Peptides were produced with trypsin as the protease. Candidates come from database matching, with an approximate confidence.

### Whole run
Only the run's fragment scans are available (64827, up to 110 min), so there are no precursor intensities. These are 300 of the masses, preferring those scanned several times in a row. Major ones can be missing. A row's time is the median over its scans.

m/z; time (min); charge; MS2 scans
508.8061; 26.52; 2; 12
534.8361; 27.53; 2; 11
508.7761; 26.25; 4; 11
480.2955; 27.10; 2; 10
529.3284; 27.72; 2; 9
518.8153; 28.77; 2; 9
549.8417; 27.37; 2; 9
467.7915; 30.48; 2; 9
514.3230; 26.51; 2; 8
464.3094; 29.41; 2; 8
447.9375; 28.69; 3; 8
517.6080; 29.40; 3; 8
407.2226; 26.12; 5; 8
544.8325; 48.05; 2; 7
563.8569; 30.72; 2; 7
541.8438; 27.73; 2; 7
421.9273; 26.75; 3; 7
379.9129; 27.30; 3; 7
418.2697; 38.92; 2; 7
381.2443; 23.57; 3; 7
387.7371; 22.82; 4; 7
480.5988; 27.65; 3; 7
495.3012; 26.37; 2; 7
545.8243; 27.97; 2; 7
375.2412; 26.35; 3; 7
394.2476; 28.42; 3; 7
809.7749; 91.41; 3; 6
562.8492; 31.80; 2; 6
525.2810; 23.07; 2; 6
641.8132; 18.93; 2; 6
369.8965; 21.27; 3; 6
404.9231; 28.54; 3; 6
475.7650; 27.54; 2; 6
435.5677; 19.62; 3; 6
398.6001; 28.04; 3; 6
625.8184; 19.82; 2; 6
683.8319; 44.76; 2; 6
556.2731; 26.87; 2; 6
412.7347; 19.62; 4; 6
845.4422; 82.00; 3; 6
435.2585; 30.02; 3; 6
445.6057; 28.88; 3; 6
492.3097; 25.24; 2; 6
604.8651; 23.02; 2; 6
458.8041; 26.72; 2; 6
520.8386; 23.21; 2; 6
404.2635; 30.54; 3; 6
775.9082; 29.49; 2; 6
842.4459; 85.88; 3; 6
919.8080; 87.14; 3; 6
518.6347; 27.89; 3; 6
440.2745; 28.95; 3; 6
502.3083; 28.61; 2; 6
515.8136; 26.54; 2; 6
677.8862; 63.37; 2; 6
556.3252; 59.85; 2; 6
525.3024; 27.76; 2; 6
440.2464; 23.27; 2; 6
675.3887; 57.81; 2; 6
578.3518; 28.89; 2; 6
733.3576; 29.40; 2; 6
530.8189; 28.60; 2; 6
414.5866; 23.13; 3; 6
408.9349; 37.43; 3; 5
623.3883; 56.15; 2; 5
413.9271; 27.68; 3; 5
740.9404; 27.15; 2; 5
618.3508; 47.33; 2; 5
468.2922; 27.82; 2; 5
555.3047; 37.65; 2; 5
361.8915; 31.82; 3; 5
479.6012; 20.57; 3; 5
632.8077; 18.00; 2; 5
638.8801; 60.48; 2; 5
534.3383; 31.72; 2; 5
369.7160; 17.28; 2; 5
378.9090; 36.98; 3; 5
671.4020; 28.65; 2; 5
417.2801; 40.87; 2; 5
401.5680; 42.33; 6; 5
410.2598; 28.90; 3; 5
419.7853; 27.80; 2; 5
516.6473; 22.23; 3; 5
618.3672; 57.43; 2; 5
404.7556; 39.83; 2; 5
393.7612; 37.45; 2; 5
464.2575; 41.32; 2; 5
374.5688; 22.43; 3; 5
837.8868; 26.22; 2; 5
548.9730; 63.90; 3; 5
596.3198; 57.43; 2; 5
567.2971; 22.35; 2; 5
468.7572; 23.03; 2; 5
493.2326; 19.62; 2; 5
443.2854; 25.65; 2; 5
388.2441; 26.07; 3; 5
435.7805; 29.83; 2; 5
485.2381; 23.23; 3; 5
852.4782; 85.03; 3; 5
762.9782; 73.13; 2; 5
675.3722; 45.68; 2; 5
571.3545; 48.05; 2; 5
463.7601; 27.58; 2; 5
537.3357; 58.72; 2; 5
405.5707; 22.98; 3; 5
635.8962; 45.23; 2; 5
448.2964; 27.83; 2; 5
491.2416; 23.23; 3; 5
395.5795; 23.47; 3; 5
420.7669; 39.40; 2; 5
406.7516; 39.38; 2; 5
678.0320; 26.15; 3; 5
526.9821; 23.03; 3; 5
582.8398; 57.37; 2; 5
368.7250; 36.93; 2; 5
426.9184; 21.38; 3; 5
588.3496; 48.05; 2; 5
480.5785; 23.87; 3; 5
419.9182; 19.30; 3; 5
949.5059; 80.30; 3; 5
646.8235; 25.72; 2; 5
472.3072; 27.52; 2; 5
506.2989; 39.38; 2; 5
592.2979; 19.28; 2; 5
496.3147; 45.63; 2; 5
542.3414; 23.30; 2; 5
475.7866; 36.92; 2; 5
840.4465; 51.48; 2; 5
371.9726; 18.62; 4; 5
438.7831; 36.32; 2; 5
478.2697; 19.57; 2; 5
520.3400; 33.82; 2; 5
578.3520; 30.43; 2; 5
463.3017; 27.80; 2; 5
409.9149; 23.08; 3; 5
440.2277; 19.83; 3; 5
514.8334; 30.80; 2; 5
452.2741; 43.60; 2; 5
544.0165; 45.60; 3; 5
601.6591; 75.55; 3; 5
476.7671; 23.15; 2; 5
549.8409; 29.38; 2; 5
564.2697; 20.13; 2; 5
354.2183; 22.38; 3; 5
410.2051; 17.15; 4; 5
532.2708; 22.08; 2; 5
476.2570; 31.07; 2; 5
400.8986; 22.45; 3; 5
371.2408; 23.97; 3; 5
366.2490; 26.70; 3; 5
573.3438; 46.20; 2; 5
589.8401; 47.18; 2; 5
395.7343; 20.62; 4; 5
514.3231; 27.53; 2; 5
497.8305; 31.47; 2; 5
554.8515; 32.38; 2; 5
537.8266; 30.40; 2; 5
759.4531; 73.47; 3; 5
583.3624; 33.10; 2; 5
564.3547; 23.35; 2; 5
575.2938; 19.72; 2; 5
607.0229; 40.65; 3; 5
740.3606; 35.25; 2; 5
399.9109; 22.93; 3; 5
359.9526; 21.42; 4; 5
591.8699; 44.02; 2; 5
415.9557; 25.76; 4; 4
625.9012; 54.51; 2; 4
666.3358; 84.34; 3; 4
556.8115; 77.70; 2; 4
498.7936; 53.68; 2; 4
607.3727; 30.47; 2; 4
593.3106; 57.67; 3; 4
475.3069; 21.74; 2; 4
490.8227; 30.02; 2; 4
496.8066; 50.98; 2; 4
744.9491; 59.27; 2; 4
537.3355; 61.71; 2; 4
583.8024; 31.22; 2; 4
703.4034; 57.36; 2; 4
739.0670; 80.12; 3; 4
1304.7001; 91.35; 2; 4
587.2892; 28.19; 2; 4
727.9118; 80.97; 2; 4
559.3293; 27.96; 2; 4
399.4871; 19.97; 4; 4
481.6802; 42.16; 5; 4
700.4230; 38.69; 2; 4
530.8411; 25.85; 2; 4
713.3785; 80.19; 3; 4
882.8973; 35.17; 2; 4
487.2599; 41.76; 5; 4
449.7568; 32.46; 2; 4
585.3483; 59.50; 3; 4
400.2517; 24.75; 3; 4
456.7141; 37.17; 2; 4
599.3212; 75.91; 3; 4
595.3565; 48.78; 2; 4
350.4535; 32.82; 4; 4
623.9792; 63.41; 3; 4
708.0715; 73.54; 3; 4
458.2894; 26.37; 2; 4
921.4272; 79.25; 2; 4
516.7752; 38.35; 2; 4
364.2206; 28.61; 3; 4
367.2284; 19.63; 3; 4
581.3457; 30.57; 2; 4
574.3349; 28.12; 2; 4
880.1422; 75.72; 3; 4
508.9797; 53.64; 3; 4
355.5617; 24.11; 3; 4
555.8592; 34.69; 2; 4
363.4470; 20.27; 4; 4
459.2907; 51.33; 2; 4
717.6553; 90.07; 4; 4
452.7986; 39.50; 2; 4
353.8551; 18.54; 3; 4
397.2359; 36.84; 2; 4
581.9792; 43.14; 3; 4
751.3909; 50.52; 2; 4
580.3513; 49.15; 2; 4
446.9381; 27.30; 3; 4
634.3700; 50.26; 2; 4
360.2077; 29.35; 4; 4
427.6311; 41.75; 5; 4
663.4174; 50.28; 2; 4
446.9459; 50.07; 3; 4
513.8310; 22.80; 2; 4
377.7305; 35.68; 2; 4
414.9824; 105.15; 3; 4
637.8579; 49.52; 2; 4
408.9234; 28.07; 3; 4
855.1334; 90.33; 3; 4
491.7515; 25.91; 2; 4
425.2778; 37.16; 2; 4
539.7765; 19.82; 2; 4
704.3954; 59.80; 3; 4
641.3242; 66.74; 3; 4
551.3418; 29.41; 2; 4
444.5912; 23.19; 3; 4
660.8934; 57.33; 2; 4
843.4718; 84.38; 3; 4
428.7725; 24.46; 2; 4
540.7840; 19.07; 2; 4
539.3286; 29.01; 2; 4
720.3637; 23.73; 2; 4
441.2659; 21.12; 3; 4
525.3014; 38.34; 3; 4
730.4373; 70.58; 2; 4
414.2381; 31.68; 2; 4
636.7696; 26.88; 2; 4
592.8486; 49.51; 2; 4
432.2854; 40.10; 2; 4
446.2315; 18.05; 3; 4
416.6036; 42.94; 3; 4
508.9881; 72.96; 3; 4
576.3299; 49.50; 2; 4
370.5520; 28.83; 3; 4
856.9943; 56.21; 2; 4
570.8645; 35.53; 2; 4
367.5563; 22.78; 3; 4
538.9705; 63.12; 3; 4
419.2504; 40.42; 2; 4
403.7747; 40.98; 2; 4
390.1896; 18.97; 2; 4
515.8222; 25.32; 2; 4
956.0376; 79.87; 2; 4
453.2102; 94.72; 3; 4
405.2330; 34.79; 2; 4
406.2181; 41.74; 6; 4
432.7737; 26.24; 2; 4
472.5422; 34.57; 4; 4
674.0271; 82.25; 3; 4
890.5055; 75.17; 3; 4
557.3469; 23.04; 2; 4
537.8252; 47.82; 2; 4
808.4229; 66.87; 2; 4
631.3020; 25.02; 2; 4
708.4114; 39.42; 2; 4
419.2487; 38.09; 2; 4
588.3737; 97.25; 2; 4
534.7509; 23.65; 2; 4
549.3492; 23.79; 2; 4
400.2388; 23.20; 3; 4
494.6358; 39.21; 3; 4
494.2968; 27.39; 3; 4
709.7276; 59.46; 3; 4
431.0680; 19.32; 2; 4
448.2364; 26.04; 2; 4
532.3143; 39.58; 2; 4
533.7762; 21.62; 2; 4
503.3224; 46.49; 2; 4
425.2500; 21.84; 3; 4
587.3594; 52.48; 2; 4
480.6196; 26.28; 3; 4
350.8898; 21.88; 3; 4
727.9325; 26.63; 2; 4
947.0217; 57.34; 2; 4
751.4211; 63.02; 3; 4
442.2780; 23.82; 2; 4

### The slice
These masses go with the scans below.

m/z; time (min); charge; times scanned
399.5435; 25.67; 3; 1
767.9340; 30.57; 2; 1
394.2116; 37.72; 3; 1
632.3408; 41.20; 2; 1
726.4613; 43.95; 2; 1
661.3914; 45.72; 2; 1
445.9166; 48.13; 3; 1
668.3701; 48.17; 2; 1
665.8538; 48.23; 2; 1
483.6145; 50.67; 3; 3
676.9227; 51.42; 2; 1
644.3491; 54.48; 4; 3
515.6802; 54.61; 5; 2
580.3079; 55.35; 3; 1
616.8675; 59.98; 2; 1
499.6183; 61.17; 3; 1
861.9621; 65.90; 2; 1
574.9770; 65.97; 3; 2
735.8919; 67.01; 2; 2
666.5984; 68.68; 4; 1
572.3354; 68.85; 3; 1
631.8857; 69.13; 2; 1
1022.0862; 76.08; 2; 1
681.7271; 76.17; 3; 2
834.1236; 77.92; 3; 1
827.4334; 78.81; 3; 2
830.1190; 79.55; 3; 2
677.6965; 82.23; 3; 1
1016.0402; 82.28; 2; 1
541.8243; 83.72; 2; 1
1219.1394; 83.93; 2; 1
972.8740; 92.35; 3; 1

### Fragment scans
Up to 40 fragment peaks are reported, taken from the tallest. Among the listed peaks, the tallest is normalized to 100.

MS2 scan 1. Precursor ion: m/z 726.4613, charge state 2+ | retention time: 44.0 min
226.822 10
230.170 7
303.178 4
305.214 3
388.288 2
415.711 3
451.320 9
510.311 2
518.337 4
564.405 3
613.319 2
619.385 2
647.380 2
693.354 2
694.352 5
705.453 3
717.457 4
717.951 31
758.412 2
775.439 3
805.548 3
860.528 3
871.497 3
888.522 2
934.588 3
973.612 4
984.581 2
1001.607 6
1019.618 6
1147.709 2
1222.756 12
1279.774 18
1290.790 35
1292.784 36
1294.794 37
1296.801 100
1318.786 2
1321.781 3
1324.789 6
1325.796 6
Top hit: (tmtpro)-GREQILK(tmtpro)
How sure: near certain, 99%
Peak labels: intact tag 305.21, y1+ 451.32, b2+ 518.34, y2+ 564.41, a3+ 619.39, b3+ 647.38, prec-H2O++ 717.46, prec-NH3++ 717.95, b4-NH3+ 758.41, b4+ 775.44, y4+ 805.55, a5+ 860.53, b5-NH3+ 871.50, b5+ 888.52, y5+ 934.59, a6+ 973.61, b6-NH3+ 984.58, b6+ 1001.61

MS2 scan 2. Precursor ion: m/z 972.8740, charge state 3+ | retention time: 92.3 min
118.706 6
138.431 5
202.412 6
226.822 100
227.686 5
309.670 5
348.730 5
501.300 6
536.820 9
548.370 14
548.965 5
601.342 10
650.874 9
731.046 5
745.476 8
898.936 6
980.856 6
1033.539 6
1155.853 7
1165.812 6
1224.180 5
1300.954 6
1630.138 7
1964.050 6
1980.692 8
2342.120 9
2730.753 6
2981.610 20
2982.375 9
Top hit: (tmtpro)-LQDLLNAEVILVEEPDSDAPK(tmtpro)
How sure: toss-up, 60%
Alternative assignments: something unlisted, toss-up, 40%
Peak labels: y2+ 548.37, y7+ 1033.54

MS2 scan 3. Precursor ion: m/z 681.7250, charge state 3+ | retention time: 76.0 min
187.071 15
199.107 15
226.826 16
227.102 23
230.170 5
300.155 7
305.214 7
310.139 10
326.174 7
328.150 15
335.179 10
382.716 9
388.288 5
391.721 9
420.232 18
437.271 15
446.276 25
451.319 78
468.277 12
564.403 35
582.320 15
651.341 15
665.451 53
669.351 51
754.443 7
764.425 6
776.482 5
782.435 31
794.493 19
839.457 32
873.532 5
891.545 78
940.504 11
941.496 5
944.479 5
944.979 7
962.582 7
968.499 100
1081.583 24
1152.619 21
Top hit: (tmtpro)-YNSLGELAPETLK(tmtpro)
How sure: near certain, 99%
Peak labels: internal GE 187.07, internal PE-CO 199.11, internal PE 227.10, internal LGE 300.16, intact tag 305.21, internal PET-H2O 310.14, internal PET 328.15, y5-H2O++ 437.27, y5++ 446.28, y1+ 451.32, b1+ 468.28, y2+ 564.40, b2+ 582.32, b3-H2O+ 651.34, y3+ 665.45, b3+ 669.35, a4+ 754.44, b4-H2O+ 764.43, y4-H2O+ 776.48, b4+ 782.44, y4+ 794.49, b5+ 839.46, y5-H2O+ 873.53, y5+ 891.55, a6+ 940.50, y6+ 962.58, b6+ 968.50, b7+ 1081.58, b8+ 1152.62

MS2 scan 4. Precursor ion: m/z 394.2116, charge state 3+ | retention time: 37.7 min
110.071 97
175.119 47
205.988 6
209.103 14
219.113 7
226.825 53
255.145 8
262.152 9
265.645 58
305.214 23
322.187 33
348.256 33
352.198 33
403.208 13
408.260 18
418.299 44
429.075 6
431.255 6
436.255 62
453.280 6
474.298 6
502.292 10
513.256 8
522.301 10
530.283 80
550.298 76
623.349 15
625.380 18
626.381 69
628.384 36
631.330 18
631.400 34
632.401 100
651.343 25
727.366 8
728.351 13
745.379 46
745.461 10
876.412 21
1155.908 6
Top hit: (tmtpro)-MNTHAFR
How sure: near certain, 99%
Peak labels: immonium H 110.07, y1+ 175.12, internal HA 209.10, internal AF 219.11, y4++ 265.65, intact tag 305.21, y2+ 322.19, a1+ 408.26, b1+ 436.26, y4-NH3+ 513.26, a2+ 522.30, y4+ 530.28, b2+ 550.30, a3+ 623.35, y5+ 631.33, b3+ 651.34, y6-H2O+ 727.37, y6-NH3+ 728.35, y6+ 745.38

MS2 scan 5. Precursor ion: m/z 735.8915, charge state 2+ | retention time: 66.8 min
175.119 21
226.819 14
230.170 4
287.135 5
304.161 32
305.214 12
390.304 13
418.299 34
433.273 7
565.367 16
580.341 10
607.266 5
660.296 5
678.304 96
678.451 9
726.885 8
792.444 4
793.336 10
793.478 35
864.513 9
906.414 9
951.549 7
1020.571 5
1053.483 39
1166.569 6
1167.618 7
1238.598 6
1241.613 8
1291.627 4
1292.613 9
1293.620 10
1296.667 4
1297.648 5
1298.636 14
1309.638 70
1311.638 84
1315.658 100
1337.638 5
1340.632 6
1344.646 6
Top hit: (tmtpro)-IFLDASSEER
How sure: near certain, 99%
Peak labels: y1+ 175.12, y2-NH3+ 287.14, y2+ 304.16, intact tag 305.21, a1+ 390.30, b1+ 418.30, b2+ 565.37, y5+ 607.27, y6-H2O+ 660.30, y6+ 678.30, b3+ 678.45, prec-H2O++ 726.89, y7+ 793.34, b4+ 793.48, b5+ 864.51, y8+ 906.41, b6+ 951.55, b7-H2O+ 1020.57, y9+ 1053.48, b8+ 1167.62, b9+ 1296.67

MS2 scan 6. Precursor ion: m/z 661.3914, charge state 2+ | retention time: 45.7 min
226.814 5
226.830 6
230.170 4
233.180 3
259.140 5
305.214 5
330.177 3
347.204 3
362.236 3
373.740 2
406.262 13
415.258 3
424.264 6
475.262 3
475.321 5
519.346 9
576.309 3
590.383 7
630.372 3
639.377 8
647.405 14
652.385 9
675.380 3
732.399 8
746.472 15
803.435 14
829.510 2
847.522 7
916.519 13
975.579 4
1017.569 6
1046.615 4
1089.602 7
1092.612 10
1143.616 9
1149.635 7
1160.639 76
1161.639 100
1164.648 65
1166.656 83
Top hit: (tmtpro)-TIAGVTQATR
How sure: near certain, 99%
Peak labels: y2-NH3+ 259.14, intact tag 305.21, y3-NH3+ 330.18, y3+ 347.20, b1+ 406.26, y4+ 475.26, b2+ 519.35, y5+ 576.31, b3+ 590.38, b4+ 647.41, prec-H2O++ 652.39, y6+ 675.38, y7+ 732.40, b5+ 746.47, y8+ 803.44, b6-H2O+ 829.51, b6+ 847.52, y9+ 916.52, b7+ 975.58, b8+ 1046.62

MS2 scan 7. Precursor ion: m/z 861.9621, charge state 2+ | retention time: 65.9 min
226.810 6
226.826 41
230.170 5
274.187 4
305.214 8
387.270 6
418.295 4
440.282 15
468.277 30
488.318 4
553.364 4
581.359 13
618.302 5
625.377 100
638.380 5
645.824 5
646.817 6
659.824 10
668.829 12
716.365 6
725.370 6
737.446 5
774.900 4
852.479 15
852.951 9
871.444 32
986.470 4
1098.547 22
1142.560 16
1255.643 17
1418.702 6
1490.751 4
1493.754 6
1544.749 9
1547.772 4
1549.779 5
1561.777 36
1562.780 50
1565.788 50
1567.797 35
Top hit: (tmtpro)-YIGVDMDHTLVR
How sure: near certain, 99%
Peak labels: y2+ 274.19, intact tag 305.21, y3+ 387.27, a1+ 440.28, b1+ 468.28, y4+ 488.32, a2+ 553.36, b2+ 581.36, b8++ 618.30, y5+ 625.38, b3+ 638.38, b9-H2O++ 659.82, b9++ 668.83, b10-H2O++ 716.37, b10++ 725.37, b4+ 737.45, b11++ 774.90, b5+ 852.48, prec-H2O++ 852.95, y7+ 871.44, y8+ 986.47, b7+ 1098.55, y10+ 1142.56, y11+ 1255.64

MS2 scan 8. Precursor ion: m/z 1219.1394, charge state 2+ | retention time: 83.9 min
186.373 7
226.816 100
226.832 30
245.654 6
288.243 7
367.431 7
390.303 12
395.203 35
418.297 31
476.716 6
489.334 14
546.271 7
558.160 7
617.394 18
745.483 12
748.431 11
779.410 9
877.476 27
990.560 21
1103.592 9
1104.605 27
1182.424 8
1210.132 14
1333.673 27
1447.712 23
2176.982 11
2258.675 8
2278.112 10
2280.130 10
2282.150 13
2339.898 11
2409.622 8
Top hit: (tmtpro)-LAQMEINPGGTLELGVDYGR
How sure: very likely, 90%
Peak labels: a1+ 390.30, y3+ 395.20, b1+ 418.30, b2+ 489.33, b3+ 617.39, b4+ 748.43, y7+ 779.41, b5+ 877.48, b6+ 990.56, b7+ 1104.61, prec-H2O++ 1210.13, y13+ 1333.67, y14+ 1447.71

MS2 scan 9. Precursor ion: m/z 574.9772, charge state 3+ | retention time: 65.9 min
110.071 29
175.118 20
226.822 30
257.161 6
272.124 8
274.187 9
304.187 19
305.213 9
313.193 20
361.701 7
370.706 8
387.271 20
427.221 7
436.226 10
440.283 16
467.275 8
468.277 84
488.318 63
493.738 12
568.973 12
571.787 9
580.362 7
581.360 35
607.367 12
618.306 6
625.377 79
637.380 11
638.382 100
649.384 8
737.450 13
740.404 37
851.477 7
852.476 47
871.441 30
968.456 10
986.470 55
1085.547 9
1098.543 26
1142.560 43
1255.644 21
Same neutral mass as scan 7, at another charge and at about the same time. The peaks in common include scan 7's y2+, y3+, y4+, y5+, y7+, y8+, y10+ and y11+.
Top hit: (tmtpro)-YIGVDMDHTLVR
How sure: near certain, 99%
Peak labels: immonium H 110.07, y1+ 175.12, y2-NH3+ 257.16, internal GVD 272.12, y2+ 274.19, y5-H2O++ 304.19, intact tag 305.21, y5++ 313.19, y6-H2O++ 361.70, y6++ 370.71, y3+ 387.27, y7-H2O++ 427.22, y7++ 436.23, a1+ 440.28, b1+ 468.28, y4+ 488.32, y8++ 493.74, prec-H2O+++ 568.97, y10++ 571.79, b2+ 581.36, y5-H2O+ 607.37, b8++ 618.31, y5+ 625.38, b3+ 638.38, b4+ 737.45, y6+ 740.40, b5+ 852.48, y7+ 871.44, y8-H2O+ 968.46, y8+ 986.47, y9+ 1085.55, b7+ 1098.54, y10+ 1142.56, y11+ 1255.64

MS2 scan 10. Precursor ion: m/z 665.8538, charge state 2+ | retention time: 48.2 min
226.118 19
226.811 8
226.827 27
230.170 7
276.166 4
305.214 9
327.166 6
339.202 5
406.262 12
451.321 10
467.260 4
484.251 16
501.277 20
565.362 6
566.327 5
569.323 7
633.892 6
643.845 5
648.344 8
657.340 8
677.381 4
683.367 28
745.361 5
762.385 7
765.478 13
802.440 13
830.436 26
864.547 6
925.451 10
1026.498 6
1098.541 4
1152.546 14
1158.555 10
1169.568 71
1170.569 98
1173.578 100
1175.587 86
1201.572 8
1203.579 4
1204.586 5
Top hit: (tmtpro)-TYNFPQTR
How sure: near certain, 99%
Peak labels: y2+ 276.17, intact tag 305.21, internal PQT 327.17, b1+ 406.26, y4-NH3+ 484.25, y4+ 501.28, b2+ 569.32, y5+ 648.34, prec-NH3++ 657.34, b3+ 683.37, y6-NH3+ 745.36, y6+ 762.39, a4+ 802.44, b4+ 830.44, y7+ 925.45

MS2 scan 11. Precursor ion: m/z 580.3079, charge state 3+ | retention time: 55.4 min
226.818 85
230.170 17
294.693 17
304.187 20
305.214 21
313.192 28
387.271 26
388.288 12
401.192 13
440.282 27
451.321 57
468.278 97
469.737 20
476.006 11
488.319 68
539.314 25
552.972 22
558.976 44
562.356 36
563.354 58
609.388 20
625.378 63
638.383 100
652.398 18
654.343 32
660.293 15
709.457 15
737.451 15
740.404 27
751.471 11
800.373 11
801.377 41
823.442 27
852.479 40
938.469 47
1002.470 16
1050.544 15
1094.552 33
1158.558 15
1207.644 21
Compared with scan 9, the neutral mass is about 15.99 Da heavier. Shared peaks include scan 9's b3+, b4+, b5+, y3+, y4+, y5+, y5++ and y6+. Shifted by that mass: scan 9's y8+ to 1002.47, y10+ to 1158.56.
Top hit: (tmtpro)-YIGVDM(ox)DHTLVR
How sure: near certain, 99%
Peak labels: y5-H2O++ 304.19, intact tag 305.21, y5++ 313.19, y3+ 387.27, a1+ 440.28, b1+ 468.28, y4+ 488.32, prec-CH4SO+++ 558.98, b2-H2O+ 563.35, y5+ 625.38, b3+ 638.38, a4+ 709.46, b4+ 737.45, y6+ 740.40, y7-CH4SO+ 823.44, b5+ 852.48, y8-CH4SO+ 938.47, y8+ 1002.47, b7-CH4SO+ 1050.54, y10-CH4SO+ 1094.55, y10+ 1158.56, y11-CH4SO+ 1207.64

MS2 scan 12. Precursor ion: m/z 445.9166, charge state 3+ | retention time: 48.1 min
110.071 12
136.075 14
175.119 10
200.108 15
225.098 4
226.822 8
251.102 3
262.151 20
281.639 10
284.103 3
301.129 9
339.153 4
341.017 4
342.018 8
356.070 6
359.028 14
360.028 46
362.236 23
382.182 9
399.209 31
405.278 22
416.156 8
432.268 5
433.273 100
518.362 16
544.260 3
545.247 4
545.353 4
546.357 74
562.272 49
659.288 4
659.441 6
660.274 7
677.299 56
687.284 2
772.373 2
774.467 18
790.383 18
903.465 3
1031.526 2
Top hit: (tmtpro)-GALLDYHSR
How sure: near certain, 99%
Peak labels: immonium H 110.07, immonium Y 136.08, y1+ 175.12, y3++ 200.11, internal HS 225.10, y2+ 262.15, y4++ 281.64, internal YH 301.13, y5++ 339.15, b1+ 362.24, y3-NH3+ 382.18, y3+ 399.21, a2+ 405.28, internal DYH 416.16, b2+ 433.27, a3+ 518.36, y4-H2O+ 544.26, y4-NH3+ 545.25, b3+ 546.36, y4+ 562.27, y5-H2O+ 659.29, b4+ 659.44, y5-NH3+ 660.27, y5+ 677.30, y6-H2O+ 772.37, b5+ 774.47, y6+ 790.38, y7+ 903.47

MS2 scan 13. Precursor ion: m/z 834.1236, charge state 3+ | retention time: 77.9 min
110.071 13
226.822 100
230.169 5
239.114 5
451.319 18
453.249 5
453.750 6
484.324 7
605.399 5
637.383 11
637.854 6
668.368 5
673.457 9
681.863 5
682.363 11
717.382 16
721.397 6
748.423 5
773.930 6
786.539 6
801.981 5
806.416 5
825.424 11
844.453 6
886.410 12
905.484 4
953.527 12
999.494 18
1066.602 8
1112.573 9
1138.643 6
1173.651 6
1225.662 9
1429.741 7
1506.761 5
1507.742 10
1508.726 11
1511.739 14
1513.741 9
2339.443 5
Top hit: (tmtpro)-YSESDLILHAISTQGEK(tmtpro) selected as M+1
How sure: near certain, 99%
Peak labels: immonium H 110.07, y1+ 451.32, y3+ 637.38, y9++ 637.85, b9++ 681.86, b9++ isotope 682.36, b10++ 717.38, b11++ 773.93, b5+ 886.41, y6+ 953.53, b6+ 999.49, y7+ 1066.60, b7+ 1112.57, b8+ 1225.66

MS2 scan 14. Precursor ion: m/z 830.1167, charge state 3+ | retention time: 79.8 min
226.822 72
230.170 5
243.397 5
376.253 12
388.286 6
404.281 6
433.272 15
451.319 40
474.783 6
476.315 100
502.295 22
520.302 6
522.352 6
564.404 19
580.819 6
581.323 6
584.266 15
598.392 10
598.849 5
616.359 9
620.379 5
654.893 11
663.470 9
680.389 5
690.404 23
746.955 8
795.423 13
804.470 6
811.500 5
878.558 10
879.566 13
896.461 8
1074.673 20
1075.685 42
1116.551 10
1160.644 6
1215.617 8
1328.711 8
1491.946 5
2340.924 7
Top hit: (tmtpro)-Q(deam)FVDTYGVIPDHNVFK(tmtpro)
How sure: long shot, 30%
Alternative assignments: something unlisted, likely, 70%
Peak labels: y1+ 451.32, y5++ 474.78, y7++ 580.82, b2+ 581.32, y2+ 598.39, b3+ 680.39, b4+ 795.42, y4+ 811.50, b5+ 896.46, b7+ 1116.55, y7+ 1160.64, b8+ 1215.62, b9+ 1328.71

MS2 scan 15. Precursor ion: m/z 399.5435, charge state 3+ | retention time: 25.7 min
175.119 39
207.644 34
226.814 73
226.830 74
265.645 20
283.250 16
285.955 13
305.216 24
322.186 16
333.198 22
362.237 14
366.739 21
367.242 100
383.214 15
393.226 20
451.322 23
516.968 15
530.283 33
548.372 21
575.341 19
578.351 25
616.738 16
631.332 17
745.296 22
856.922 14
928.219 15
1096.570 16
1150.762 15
Relative to scan 4, this peptide measures about 16.00 Da heavier. Shared peaks include scan 4's y1+, y2+, y4+, y4++ and y5+.
Top hit: (tmtpro)-M(ox)NTHAFR
How sure: near certain, 99%
Peak labels: y1+ 175.12, y4++ 265.65, intact tag 305.22, y2+ 322.19, y3+ 393.23, y4+ 530.28, y5+ 631.33

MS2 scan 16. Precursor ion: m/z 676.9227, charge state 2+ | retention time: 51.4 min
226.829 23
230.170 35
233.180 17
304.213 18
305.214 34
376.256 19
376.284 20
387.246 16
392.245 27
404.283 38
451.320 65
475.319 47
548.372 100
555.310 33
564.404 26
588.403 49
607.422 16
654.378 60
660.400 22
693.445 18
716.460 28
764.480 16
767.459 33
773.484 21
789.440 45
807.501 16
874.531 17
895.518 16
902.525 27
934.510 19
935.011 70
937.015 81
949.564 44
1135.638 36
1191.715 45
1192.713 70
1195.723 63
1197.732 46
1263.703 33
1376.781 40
Top hit: (tmtpro)-VGQALEK(tmtpro)
How sure: near certain, 99%
Peak labels: intact tag 305.21, a1+ 376.28, b1+ 404.28, y1+ 451.32, b4+ 660.40, y3+ 693.45, y4+ 764.48, b5+ 773.48, y5-H2O+ 874.53, b6+ 902.53, y6+ 949.56
Further peaks fit a co-eluting peptide: (tmtpro)-SYVLQAQEAEK(tmtpro)R, charge 3, m/z 677.39; its peaks: b2+ 555.31, y2+ 607.42, b3+ 654.38, b4+ 767.46, y4+ 807.50, b5+ 895.52, y7+ 1135.64, y8+ 1263.70, y9+ 1376.78

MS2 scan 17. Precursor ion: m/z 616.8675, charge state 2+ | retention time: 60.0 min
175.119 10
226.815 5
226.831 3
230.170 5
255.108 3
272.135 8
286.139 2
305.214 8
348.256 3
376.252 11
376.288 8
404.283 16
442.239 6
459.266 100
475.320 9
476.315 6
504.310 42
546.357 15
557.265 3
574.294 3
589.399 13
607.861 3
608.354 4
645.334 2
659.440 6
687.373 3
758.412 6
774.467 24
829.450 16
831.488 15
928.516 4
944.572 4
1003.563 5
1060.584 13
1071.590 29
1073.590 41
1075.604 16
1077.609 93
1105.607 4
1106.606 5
Top hit: (tmtpro)-VAALN(deam)GLNR
How sure: near certain, 99%
Peak labels: y1+ 175.12, y2-NH3+ 272.14, internal LN(deam)G 286.14, intact tag 305.21, a1+ 376.29, b1+ 404.28, y4-NH3+ 442.24, y4+ 459.27, b2+ 475.32, b3+ 546.36, y5-NH3+ 557.27, y5+ 574.29, prec-H2O++ 607.86, prec-NH3++ 608.35, b4+ 659.44, y6+ 687.37, y7+ 758.41, b5+ 774.47, y8+ 829.45, b6+ 831.49, b7+ 944.57

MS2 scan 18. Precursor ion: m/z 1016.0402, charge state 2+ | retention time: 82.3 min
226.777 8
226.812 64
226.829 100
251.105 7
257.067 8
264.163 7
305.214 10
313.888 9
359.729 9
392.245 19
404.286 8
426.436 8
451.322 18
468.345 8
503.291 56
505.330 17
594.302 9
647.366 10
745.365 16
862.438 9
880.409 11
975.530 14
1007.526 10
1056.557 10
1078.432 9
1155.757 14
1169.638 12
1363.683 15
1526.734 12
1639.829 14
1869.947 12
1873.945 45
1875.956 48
Top hit: (tmtpro)-SLYGTTEIMLDQSIR
How sure: very likely, 90%
Peak labels: intact tag 305.21, b1+ 392.25, y4+ 503.29, b2+ 505.33, y10-H2O++ 594.30, y7+ 862.44, y8+ 975.53, prec-NH3++ 1007.53, b7+ 1056.56, b8+ 1169.64, y12+ 1363.68, y13+ 1526.73, y14+ 1639.83

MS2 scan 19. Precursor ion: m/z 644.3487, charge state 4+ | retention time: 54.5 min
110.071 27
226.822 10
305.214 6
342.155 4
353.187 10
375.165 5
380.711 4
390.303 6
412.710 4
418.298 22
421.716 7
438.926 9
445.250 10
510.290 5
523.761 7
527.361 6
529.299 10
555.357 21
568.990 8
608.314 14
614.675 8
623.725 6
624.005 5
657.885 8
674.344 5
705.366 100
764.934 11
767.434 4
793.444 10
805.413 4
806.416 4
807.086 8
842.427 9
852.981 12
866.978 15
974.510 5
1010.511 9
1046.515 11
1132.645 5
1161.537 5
Top hit: (tmtpro)-IHPDK(tmtpro)DVDGFHPYNVGR
How sure: near certain, 99%
Peak labels: immonium H 110.07, intact tag 305.21, internal GFH 342.16, y6++ 353.19, internal PYN 375.17, a1+ 390.30, b1+ 418.30, y7++ 421.72, b6+++ 438.93, y4+ 445.25, b8+++ 510.29, y9++ 523.76, a2+ 527.36, b9+++ 529.30, b2+ 555.36, y5+ 608.31, b11+++ 624.01, b6++ 657.89, y6+ 705.37, b8++ 764.93, b4+ 767.43, b9++ 793.44, y7+ 842.43, b10++ 866.98, internal PDK(tmtpro)DVD 974.51, y15++ 1010.51, y9+ 1046.52, y10+ 1161.54

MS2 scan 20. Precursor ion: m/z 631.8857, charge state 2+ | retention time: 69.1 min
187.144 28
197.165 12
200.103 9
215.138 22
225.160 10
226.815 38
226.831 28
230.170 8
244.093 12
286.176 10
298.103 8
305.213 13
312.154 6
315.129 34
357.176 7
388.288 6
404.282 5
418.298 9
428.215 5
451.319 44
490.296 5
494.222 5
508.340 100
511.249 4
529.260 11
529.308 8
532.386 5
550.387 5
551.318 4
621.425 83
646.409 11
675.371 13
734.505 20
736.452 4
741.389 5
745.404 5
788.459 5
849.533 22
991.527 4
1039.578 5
Top hit: TLAQDILGK(tmtpro)
How sure: near certain, 99%
Peak labels: a2+ 187.14, internal AQ 200.10, b2+ 215.14, internal QD 244.09, b3+ 286.18, intact tag 305.21, internal AQD 315.13, internal QDI 357.18, internal LAQD 428.22, y1+ 451.32, y2+ 508.34, b5-H2O+ 511.25, b5+ 529.26, y3+ 621.43, y4+ 734.51, y5+ 849.53

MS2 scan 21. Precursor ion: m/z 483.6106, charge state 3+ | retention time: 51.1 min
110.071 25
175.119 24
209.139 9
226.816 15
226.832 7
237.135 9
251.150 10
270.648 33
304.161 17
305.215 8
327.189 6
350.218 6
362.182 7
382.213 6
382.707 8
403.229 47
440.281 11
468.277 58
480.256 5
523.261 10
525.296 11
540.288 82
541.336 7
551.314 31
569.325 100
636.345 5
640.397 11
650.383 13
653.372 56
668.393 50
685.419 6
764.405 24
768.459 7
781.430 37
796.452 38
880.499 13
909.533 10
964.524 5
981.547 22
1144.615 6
Top hit: (tmtpro)-YTVQLHVER
How sure: near certain, 99%
Peak labels: immonium H 110.07, y1+ 175.12, internal HV-CO 209.14, internal HV 237.14, internal LH 251.15, y4++ 270.65, y2+ 304.16, intact tag 305.22, y5++ 327.19, internal LHV 350.22, y6-H2O++ 382.21, y6-NH3++ 382.71, y3+ 403.23, a1+ 440.28, b1+ 468.28, y4-NH3+ 523.26, y4+ 540.29, b2-H2O+ 551.31, b2+ 569.33, y5-NH3+ 636.35, a3+ 640.40, b3-H2O+ 650.38, y5+ 653.37, b3+ 668.39, y6-NH3+ 764.41, a4+ 768.46, y6+ 781.43, b4+ 796.45, y7+ 880.50, b5+ 909.53, y8-NH3+ 964.52, y8+ 981.55

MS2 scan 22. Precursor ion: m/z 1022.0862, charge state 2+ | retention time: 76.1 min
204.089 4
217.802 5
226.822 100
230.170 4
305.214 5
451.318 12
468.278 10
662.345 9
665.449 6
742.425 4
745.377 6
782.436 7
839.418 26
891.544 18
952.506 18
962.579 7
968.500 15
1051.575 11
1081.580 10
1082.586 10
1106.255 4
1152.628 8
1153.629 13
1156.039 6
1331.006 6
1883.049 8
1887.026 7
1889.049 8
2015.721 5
Same neutral mass as scan 3, in a different charge state and at about the same time. Recurring here: that scan's b4+, b6+, b7+, b8+, y1+, y3+, y5+ and y6+.
Top hit: (tmtpro)-YNSLGELAPETLK(tmtpro)
How sure: near certain, 99%
Peak labels: intact tag 305.21, y1+ 451.32, b1+ 468.28, y3+ 665.45, b4+ 782.44, y5+ 891.54, y6+ 962.58, b6+ 968.50, b7+ 1081.58, b7+ isotope 1082.59, b8+ 1152.63

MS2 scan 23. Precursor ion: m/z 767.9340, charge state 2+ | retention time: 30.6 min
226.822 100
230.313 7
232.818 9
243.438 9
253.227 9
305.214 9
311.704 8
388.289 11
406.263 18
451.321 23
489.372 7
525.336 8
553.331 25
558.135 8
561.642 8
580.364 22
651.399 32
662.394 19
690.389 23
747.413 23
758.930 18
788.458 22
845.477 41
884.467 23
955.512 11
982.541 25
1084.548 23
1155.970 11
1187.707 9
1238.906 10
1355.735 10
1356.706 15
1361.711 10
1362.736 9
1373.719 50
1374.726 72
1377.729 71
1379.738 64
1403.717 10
Top hit: (tmtpro)-TFHGHAEK(tmtpro)
How sure: near certain, 99%
Peak labels: intact tag 305.21, b1+ 406.26, y1+ 451.32, a2+ 525.34, b2+ 553.33, y2+ 580.36, y3+ 651.40, a3+ 662.39, b3+ 690.39, b4+ 747.41, prec-H2O++ 758.93, y4+ 788.46, y5+ 845.48, b5+ 884.47, b6+ 955.51, y6+ 982.54, b7+ 1084.55

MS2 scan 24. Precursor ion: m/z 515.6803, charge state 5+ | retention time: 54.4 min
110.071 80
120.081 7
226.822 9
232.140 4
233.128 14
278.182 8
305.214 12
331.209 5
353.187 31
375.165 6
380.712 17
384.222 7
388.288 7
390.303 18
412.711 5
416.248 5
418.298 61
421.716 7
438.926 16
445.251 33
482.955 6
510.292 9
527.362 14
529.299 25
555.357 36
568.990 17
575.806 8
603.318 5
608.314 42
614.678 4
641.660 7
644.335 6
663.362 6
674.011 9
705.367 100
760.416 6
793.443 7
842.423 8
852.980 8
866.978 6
The same neutral mass as scan 19, in a different charge state and at about the same time. Shared peaks include scan 19's b9+++, b10++, y4+, y5+, y6+, y6++, y7+ and y7++.
Top hit: (tmtpro)-IHPDK(tmtpro)DVDGFHPYNVGR
How sure: near certain, 99%
Peak labels: immonium H 110.07, immonium F 120.08, y2+ 232.14, b2++ 278.18, intact tag 305.21, y3+ 331.21, y6++ 353.19, internal PYN 375.17, b4++ 384.22, a1+ 390.30, b1+ 418.30, y7++ 421.72, b6+++ 438.93, y4+ 445.25, b8+++ 510.29, a2+ 527.36, b9+++ 529.30, b2+ 555.36, y13+++ 603.32, y5+ 608.31, y14+++ 641.66, internal DK(tmtpro)D 663.36, y15+++ 674.01, y6+ 705.37, internal PDK(tmtpro)D 760.42, b9++ 793.44, y7+ 842.42, b10++ 866.98

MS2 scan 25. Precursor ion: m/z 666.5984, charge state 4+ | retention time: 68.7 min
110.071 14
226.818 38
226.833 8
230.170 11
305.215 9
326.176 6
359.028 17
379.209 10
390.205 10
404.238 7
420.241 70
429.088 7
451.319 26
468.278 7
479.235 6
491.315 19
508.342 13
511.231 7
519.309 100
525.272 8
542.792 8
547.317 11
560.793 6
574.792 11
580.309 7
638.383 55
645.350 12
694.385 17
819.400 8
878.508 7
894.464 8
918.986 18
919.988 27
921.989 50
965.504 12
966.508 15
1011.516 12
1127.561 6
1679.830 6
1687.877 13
Top hit: (tmtpro)-M(ox)QAAGAQAYLVNTGWN(deam)GTGK(tmtpro)
How sure: toss-up, 45%
Alternative assignments: (tmtpro)-M(ox)QAAGAQAYLVN(deam)TGWNGTGK(tmtpro), long shot, 15%; something unlisted, toss-up, 40%
Peak labels under the best match: intact tag 305.22, y1+ 451.32, y2-NH3+ 491.32, y2+ 508.34, b2+ 580.31, b14-NH3+ 1679.83

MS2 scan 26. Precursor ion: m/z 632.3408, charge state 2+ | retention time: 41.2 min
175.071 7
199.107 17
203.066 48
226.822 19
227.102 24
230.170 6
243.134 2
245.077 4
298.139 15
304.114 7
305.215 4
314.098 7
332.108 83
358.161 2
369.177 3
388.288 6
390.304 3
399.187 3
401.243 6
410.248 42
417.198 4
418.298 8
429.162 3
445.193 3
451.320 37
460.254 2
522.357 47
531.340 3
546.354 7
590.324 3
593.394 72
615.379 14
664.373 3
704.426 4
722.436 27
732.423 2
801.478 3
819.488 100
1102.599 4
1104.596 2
Top hit: SDEIPEAAK(tmtpro)
How sure: near certain, 99%
Peak labels: a2+ 175.07, internal PE-CO 199.11, b2+ 203.07, internal PE 227.10, internal EI 243.13, internal DE 245.08, internal PEA 298.14, a3+ 304.11, intact tag 305.22, b3-H2O+ 314.10, b3+ 332.11, internal DEI 358.16, internal PEAA 369.18, y5-H2O++ 401.24, y5++ 410.25, a4+ 417.20, b4+ 445.19, y1+ 451.32, y2+ 522.36, y3+ 593.39, y4-H2O+ 704.43, y4+ 722.44, y5-H2O+ 801.48, y5+ 819.49

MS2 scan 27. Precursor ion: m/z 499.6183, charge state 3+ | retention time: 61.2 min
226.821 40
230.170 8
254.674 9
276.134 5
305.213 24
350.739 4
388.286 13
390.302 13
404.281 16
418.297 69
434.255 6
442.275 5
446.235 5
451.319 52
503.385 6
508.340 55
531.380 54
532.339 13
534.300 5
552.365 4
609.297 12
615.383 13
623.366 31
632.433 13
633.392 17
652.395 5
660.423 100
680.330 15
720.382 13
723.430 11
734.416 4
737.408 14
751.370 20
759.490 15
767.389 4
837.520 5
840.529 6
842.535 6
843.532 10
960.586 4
Top hit: (tmtpro)-VQTLAAYEAAR
How sure: near certain, 99%
Peak labels: intact tag 305.21, b1+ 404.28, y4+ 446.24, b2+ 532.34, y5+ 609.30, b3+ 633.39, y6+ 680.33, y7+ 751.37

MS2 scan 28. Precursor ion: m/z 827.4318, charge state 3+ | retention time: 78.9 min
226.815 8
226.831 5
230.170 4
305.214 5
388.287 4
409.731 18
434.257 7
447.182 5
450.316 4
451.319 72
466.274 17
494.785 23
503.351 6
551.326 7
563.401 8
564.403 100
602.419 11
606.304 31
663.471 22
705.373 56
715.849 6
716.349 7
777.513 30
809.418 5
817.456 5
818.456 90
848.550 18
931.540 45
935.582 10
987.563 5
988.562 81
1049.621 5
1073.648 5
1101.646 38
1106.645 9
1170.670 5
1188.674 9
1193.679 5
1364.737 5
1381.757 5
Top hit: (tmtpro)-VVVPMGYPPNNEAYIEEVR
How sure: toss-up, 60%
Alternative assignments: something unlisted, toss-up, 40%
Peak labels: intact tag 305.21, b2+ 503.35, b3+ 602.42, y12++ 715.85, y12++ isotope 716.35
Further peaks fit a co-eluting peptide: (tmtpro)-EGDVLLGISTSGNSANVIK(tmtpro), charge 3, m/z 828.14; its peaks: y1+ 451.32, y2+ 564.40, b3+ 606.30, y3+ 663.47, b4+ 705.37, y4+ 777.51, b5+ 818.46, y5+ 848.55, b6+ 931.54, y6+ 935.58, b7+ 988.56, y7+ 1049.62, b8+ 1101.65, y8+ 1106.65, b9+ 1188.67, y9+ 1193.68, y11+ 1381.76

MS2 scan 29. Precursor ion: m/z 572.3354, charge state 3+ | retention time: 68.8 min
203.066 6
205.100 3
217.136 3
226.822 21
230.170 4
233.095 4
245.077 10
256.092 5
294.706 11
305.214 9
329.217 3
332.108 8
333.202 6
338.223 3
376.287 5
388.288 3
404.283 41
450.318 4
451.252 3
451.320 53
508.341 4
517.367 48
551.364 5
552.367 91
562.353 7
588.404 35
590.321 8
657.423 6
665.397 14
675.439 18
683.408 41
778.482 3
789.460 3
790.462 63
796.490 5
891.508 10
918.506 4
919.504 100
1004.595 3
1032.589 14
Top hit: (tmtpro)-VIASDELMTK(tmtpro)
How sure: near certain, 99%
Peak labels: internal SD 203.07, internal MT-CO 205.10, internal MT 233.10, internal DE 245.08, intact tag 305.21, internal SDE 332.11, y3-H2O++ 333.20, a1+ 376.29, b1+ 404.28, y1+ 451.32, b2+ 517.37, y2+ 552.37, b3+ 588.40, b4-H2O+ 657.42, y3-H2O+ 665.40, b4+ 675.44, y3+ 683.41, y4-H2O+ 778.48, b5+ 790.46, y4+ 796.49, a6+ 891.51, b6+ 919.50, a7+ 1004.60, b7+ 1032.59

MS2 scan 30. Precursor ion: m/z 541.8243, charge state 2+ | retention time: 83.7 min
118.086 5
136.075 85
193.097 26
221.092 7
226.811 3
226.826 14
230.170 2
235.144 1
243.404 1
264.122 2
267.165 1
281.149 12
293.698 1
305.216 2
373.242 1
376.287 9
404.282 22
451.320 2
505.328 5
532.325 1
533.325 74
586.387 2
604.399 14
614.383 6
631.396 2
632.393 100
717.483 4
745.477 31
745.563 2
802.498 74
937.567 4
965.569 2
Top hit: (tmtpro)-VEVLGYV
How sure: near certain, 99%
Peak labels: y1+ 118.09, immonium Y 136.08, internal GY-CO 193.10, internal GY 221.09, y2+ 281.15, intact tag 305.22, a1+ 376.29, b1+ 404.28, a2+ 505.33, b2+ 533.33, a3+ 604.40, b3-H2O+ 614.38, b3+ 632.39, a4+ 717.48, b4+ 745.48, b5+ 802.50, a6+ 937.57, b6+ 965.57

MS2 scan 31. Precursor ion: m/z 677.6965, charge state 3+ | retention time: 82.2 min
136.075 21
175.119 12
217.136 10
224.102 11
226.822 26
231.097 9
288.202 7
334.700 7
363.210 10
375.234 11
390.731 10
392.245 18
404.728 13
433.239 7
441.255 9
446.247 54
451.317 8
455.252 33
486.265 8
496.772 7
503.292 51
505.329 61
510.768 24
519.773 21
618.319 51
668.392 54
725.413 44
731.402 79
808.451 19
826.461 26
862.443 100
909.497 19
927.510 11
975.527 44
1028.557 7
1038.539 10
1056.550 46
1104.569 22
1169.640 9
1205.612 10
The same neutral mass as scan 18, in a different charge state and at about the same time. Recurring here: scan 18's b1+, b2+, b7+, b8+, y4+, y7+ and y8+.
Top hit: (tmtpro)-SLYGTTEIMLDQSIR
How sure: near certain, 99%
Peak labels: immonium Y 136.08, y1+ 175.12, internal TE 231.10, y2+ 288.20, y3+ 375.23, b1+ 392.25, y4-NH3+ 486.27, y4+ 503.29, b2+ 505.33, y5+ 618.32, b3+ 668.39, b4+ 725.41, y6+ 731.40, b5-H2O+ 808.45, b5+ 826.46, y7+ 862.44, b6-H2O+ 909.50, b6+ 927.51, y8+ 975.53, a7+ 1028.56, b7-H2O+ 1038.54, b7+ 1056.55, y9+ 1104.57, b8+ 1169.64, y10+ 1205.61

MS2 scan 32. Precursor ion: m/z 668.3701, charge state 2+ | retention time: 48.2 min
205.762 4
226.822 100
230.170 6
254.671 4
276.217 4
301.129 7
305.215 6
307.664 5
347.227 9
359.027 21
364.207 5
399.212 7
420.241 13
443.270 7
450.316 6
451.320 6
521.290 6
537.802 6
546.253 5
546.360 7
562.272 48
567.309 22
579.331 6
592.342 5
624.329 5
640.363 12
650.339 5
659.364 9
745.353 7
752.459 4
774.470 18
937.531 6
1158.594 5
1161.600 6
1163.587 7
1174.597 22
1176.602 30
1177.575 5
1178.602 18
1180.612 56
Same neutral mass as scan 12, at another charge and at about the same time. Recurring here: that scan's b3+, b5+, y3+ and y4+.
Top hit: (tmtpro)-GALLDYHSR
How sure: near certain, 98%
Peak labels: intact tag 305.22, y3+ 399.21, b7++ 537.80, b3+ 546.36, y4+ 562.27, prec-H2O++ 659.36, b5+ 774.47, b6+ 937.53

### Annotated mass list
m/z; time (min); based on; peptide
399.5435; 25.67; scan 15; (tmtpro)-M(ox)NTHAFR
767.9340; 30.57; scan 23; (tmtpro)-TFHGHAEK(tmtpro)
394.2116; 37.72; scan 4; (tmtpro)-MNTHAFR
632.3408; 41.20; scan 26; SDEIPEAAK(tmtpro)
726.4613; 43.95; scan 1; (tmtpro)-GREQILK(tmtpro)
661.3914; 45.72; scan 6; (tmtpro)-TIAGVTQATR
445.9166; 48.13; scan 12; (tmtpro)-GALLDYHSR
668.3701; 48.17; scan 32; (tmtpro)-GALLDYHSR
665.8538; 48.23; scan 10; (tmtpro)-TYNFPQTR
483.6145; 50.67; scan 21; (tmtpro)-YTVQLHVER
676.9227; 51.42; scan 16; (tmtpro)-VGQALEK(tmtpro)
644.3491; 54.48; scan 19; (tmtpro)-IHPDK(tmtpro)DVDGFHPYNVGR
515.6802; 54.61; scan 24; (tmtpro)-IHPDK(tmtpro)DVDGFHPYNVGR
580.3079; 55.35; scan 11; (tmtpro)-YIGVDM(ox)DHTLVR
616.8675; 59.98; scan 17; (tmtpro)-VAALN(deam)GLNR
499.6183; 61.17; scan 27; (tmtpro)-VQTLAAYEAAR
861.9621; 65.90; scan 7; (tmtpro)-YIGVDMDHTLVR
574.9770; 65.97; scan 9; (tmtpro)-YIGVDMDHTLVR
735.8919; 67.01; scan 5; (tmtpro)-IFLDASSEER
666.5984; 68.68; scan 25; (tmtpro)-M(ox)QAAGAQAYLVNTGWN(deam)GTGK(tmtpro) (only a guess)
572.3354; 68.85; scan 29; (tmtpro)-VIASDELMTK(tmtpro)
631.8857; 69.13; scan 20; TLAQDILGK(tmtpro)
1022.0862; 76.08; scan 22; (tmtpro)-YNSLGELAPETLK(tmtpro)
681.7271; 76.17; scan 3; (tmtpro)-YNSLGELAPETLK(tmtpro)
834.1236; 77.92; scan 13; (tmtpro)-YSESDLILHAISTQGEK(tmtpro) selected as M+1
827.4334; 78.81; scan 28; (tmtpro)-VVVPMGYPPNNEAYIEEVR (uncertain)
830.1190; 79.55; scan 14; (tmtpro)-Q(deam)FVDTYGVIPDHNVFK(tmtpro) (only a guess)
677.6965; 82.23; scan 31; (tmtpro)-SLYGTTEIMLDQSIR
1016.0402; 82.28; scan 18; (tmtpro)-SLYGTTEIMLDQSIR
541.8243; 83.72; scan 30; (tmtpro)-VEVLGYV
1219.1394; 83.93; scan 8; (tmtpro)-LAQMEINPGGTLELGVDYGR
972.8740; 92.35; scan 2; (tmtpro)-LQDLLNAEVILVEEPDSDAPK(tmtpro) (uncertain)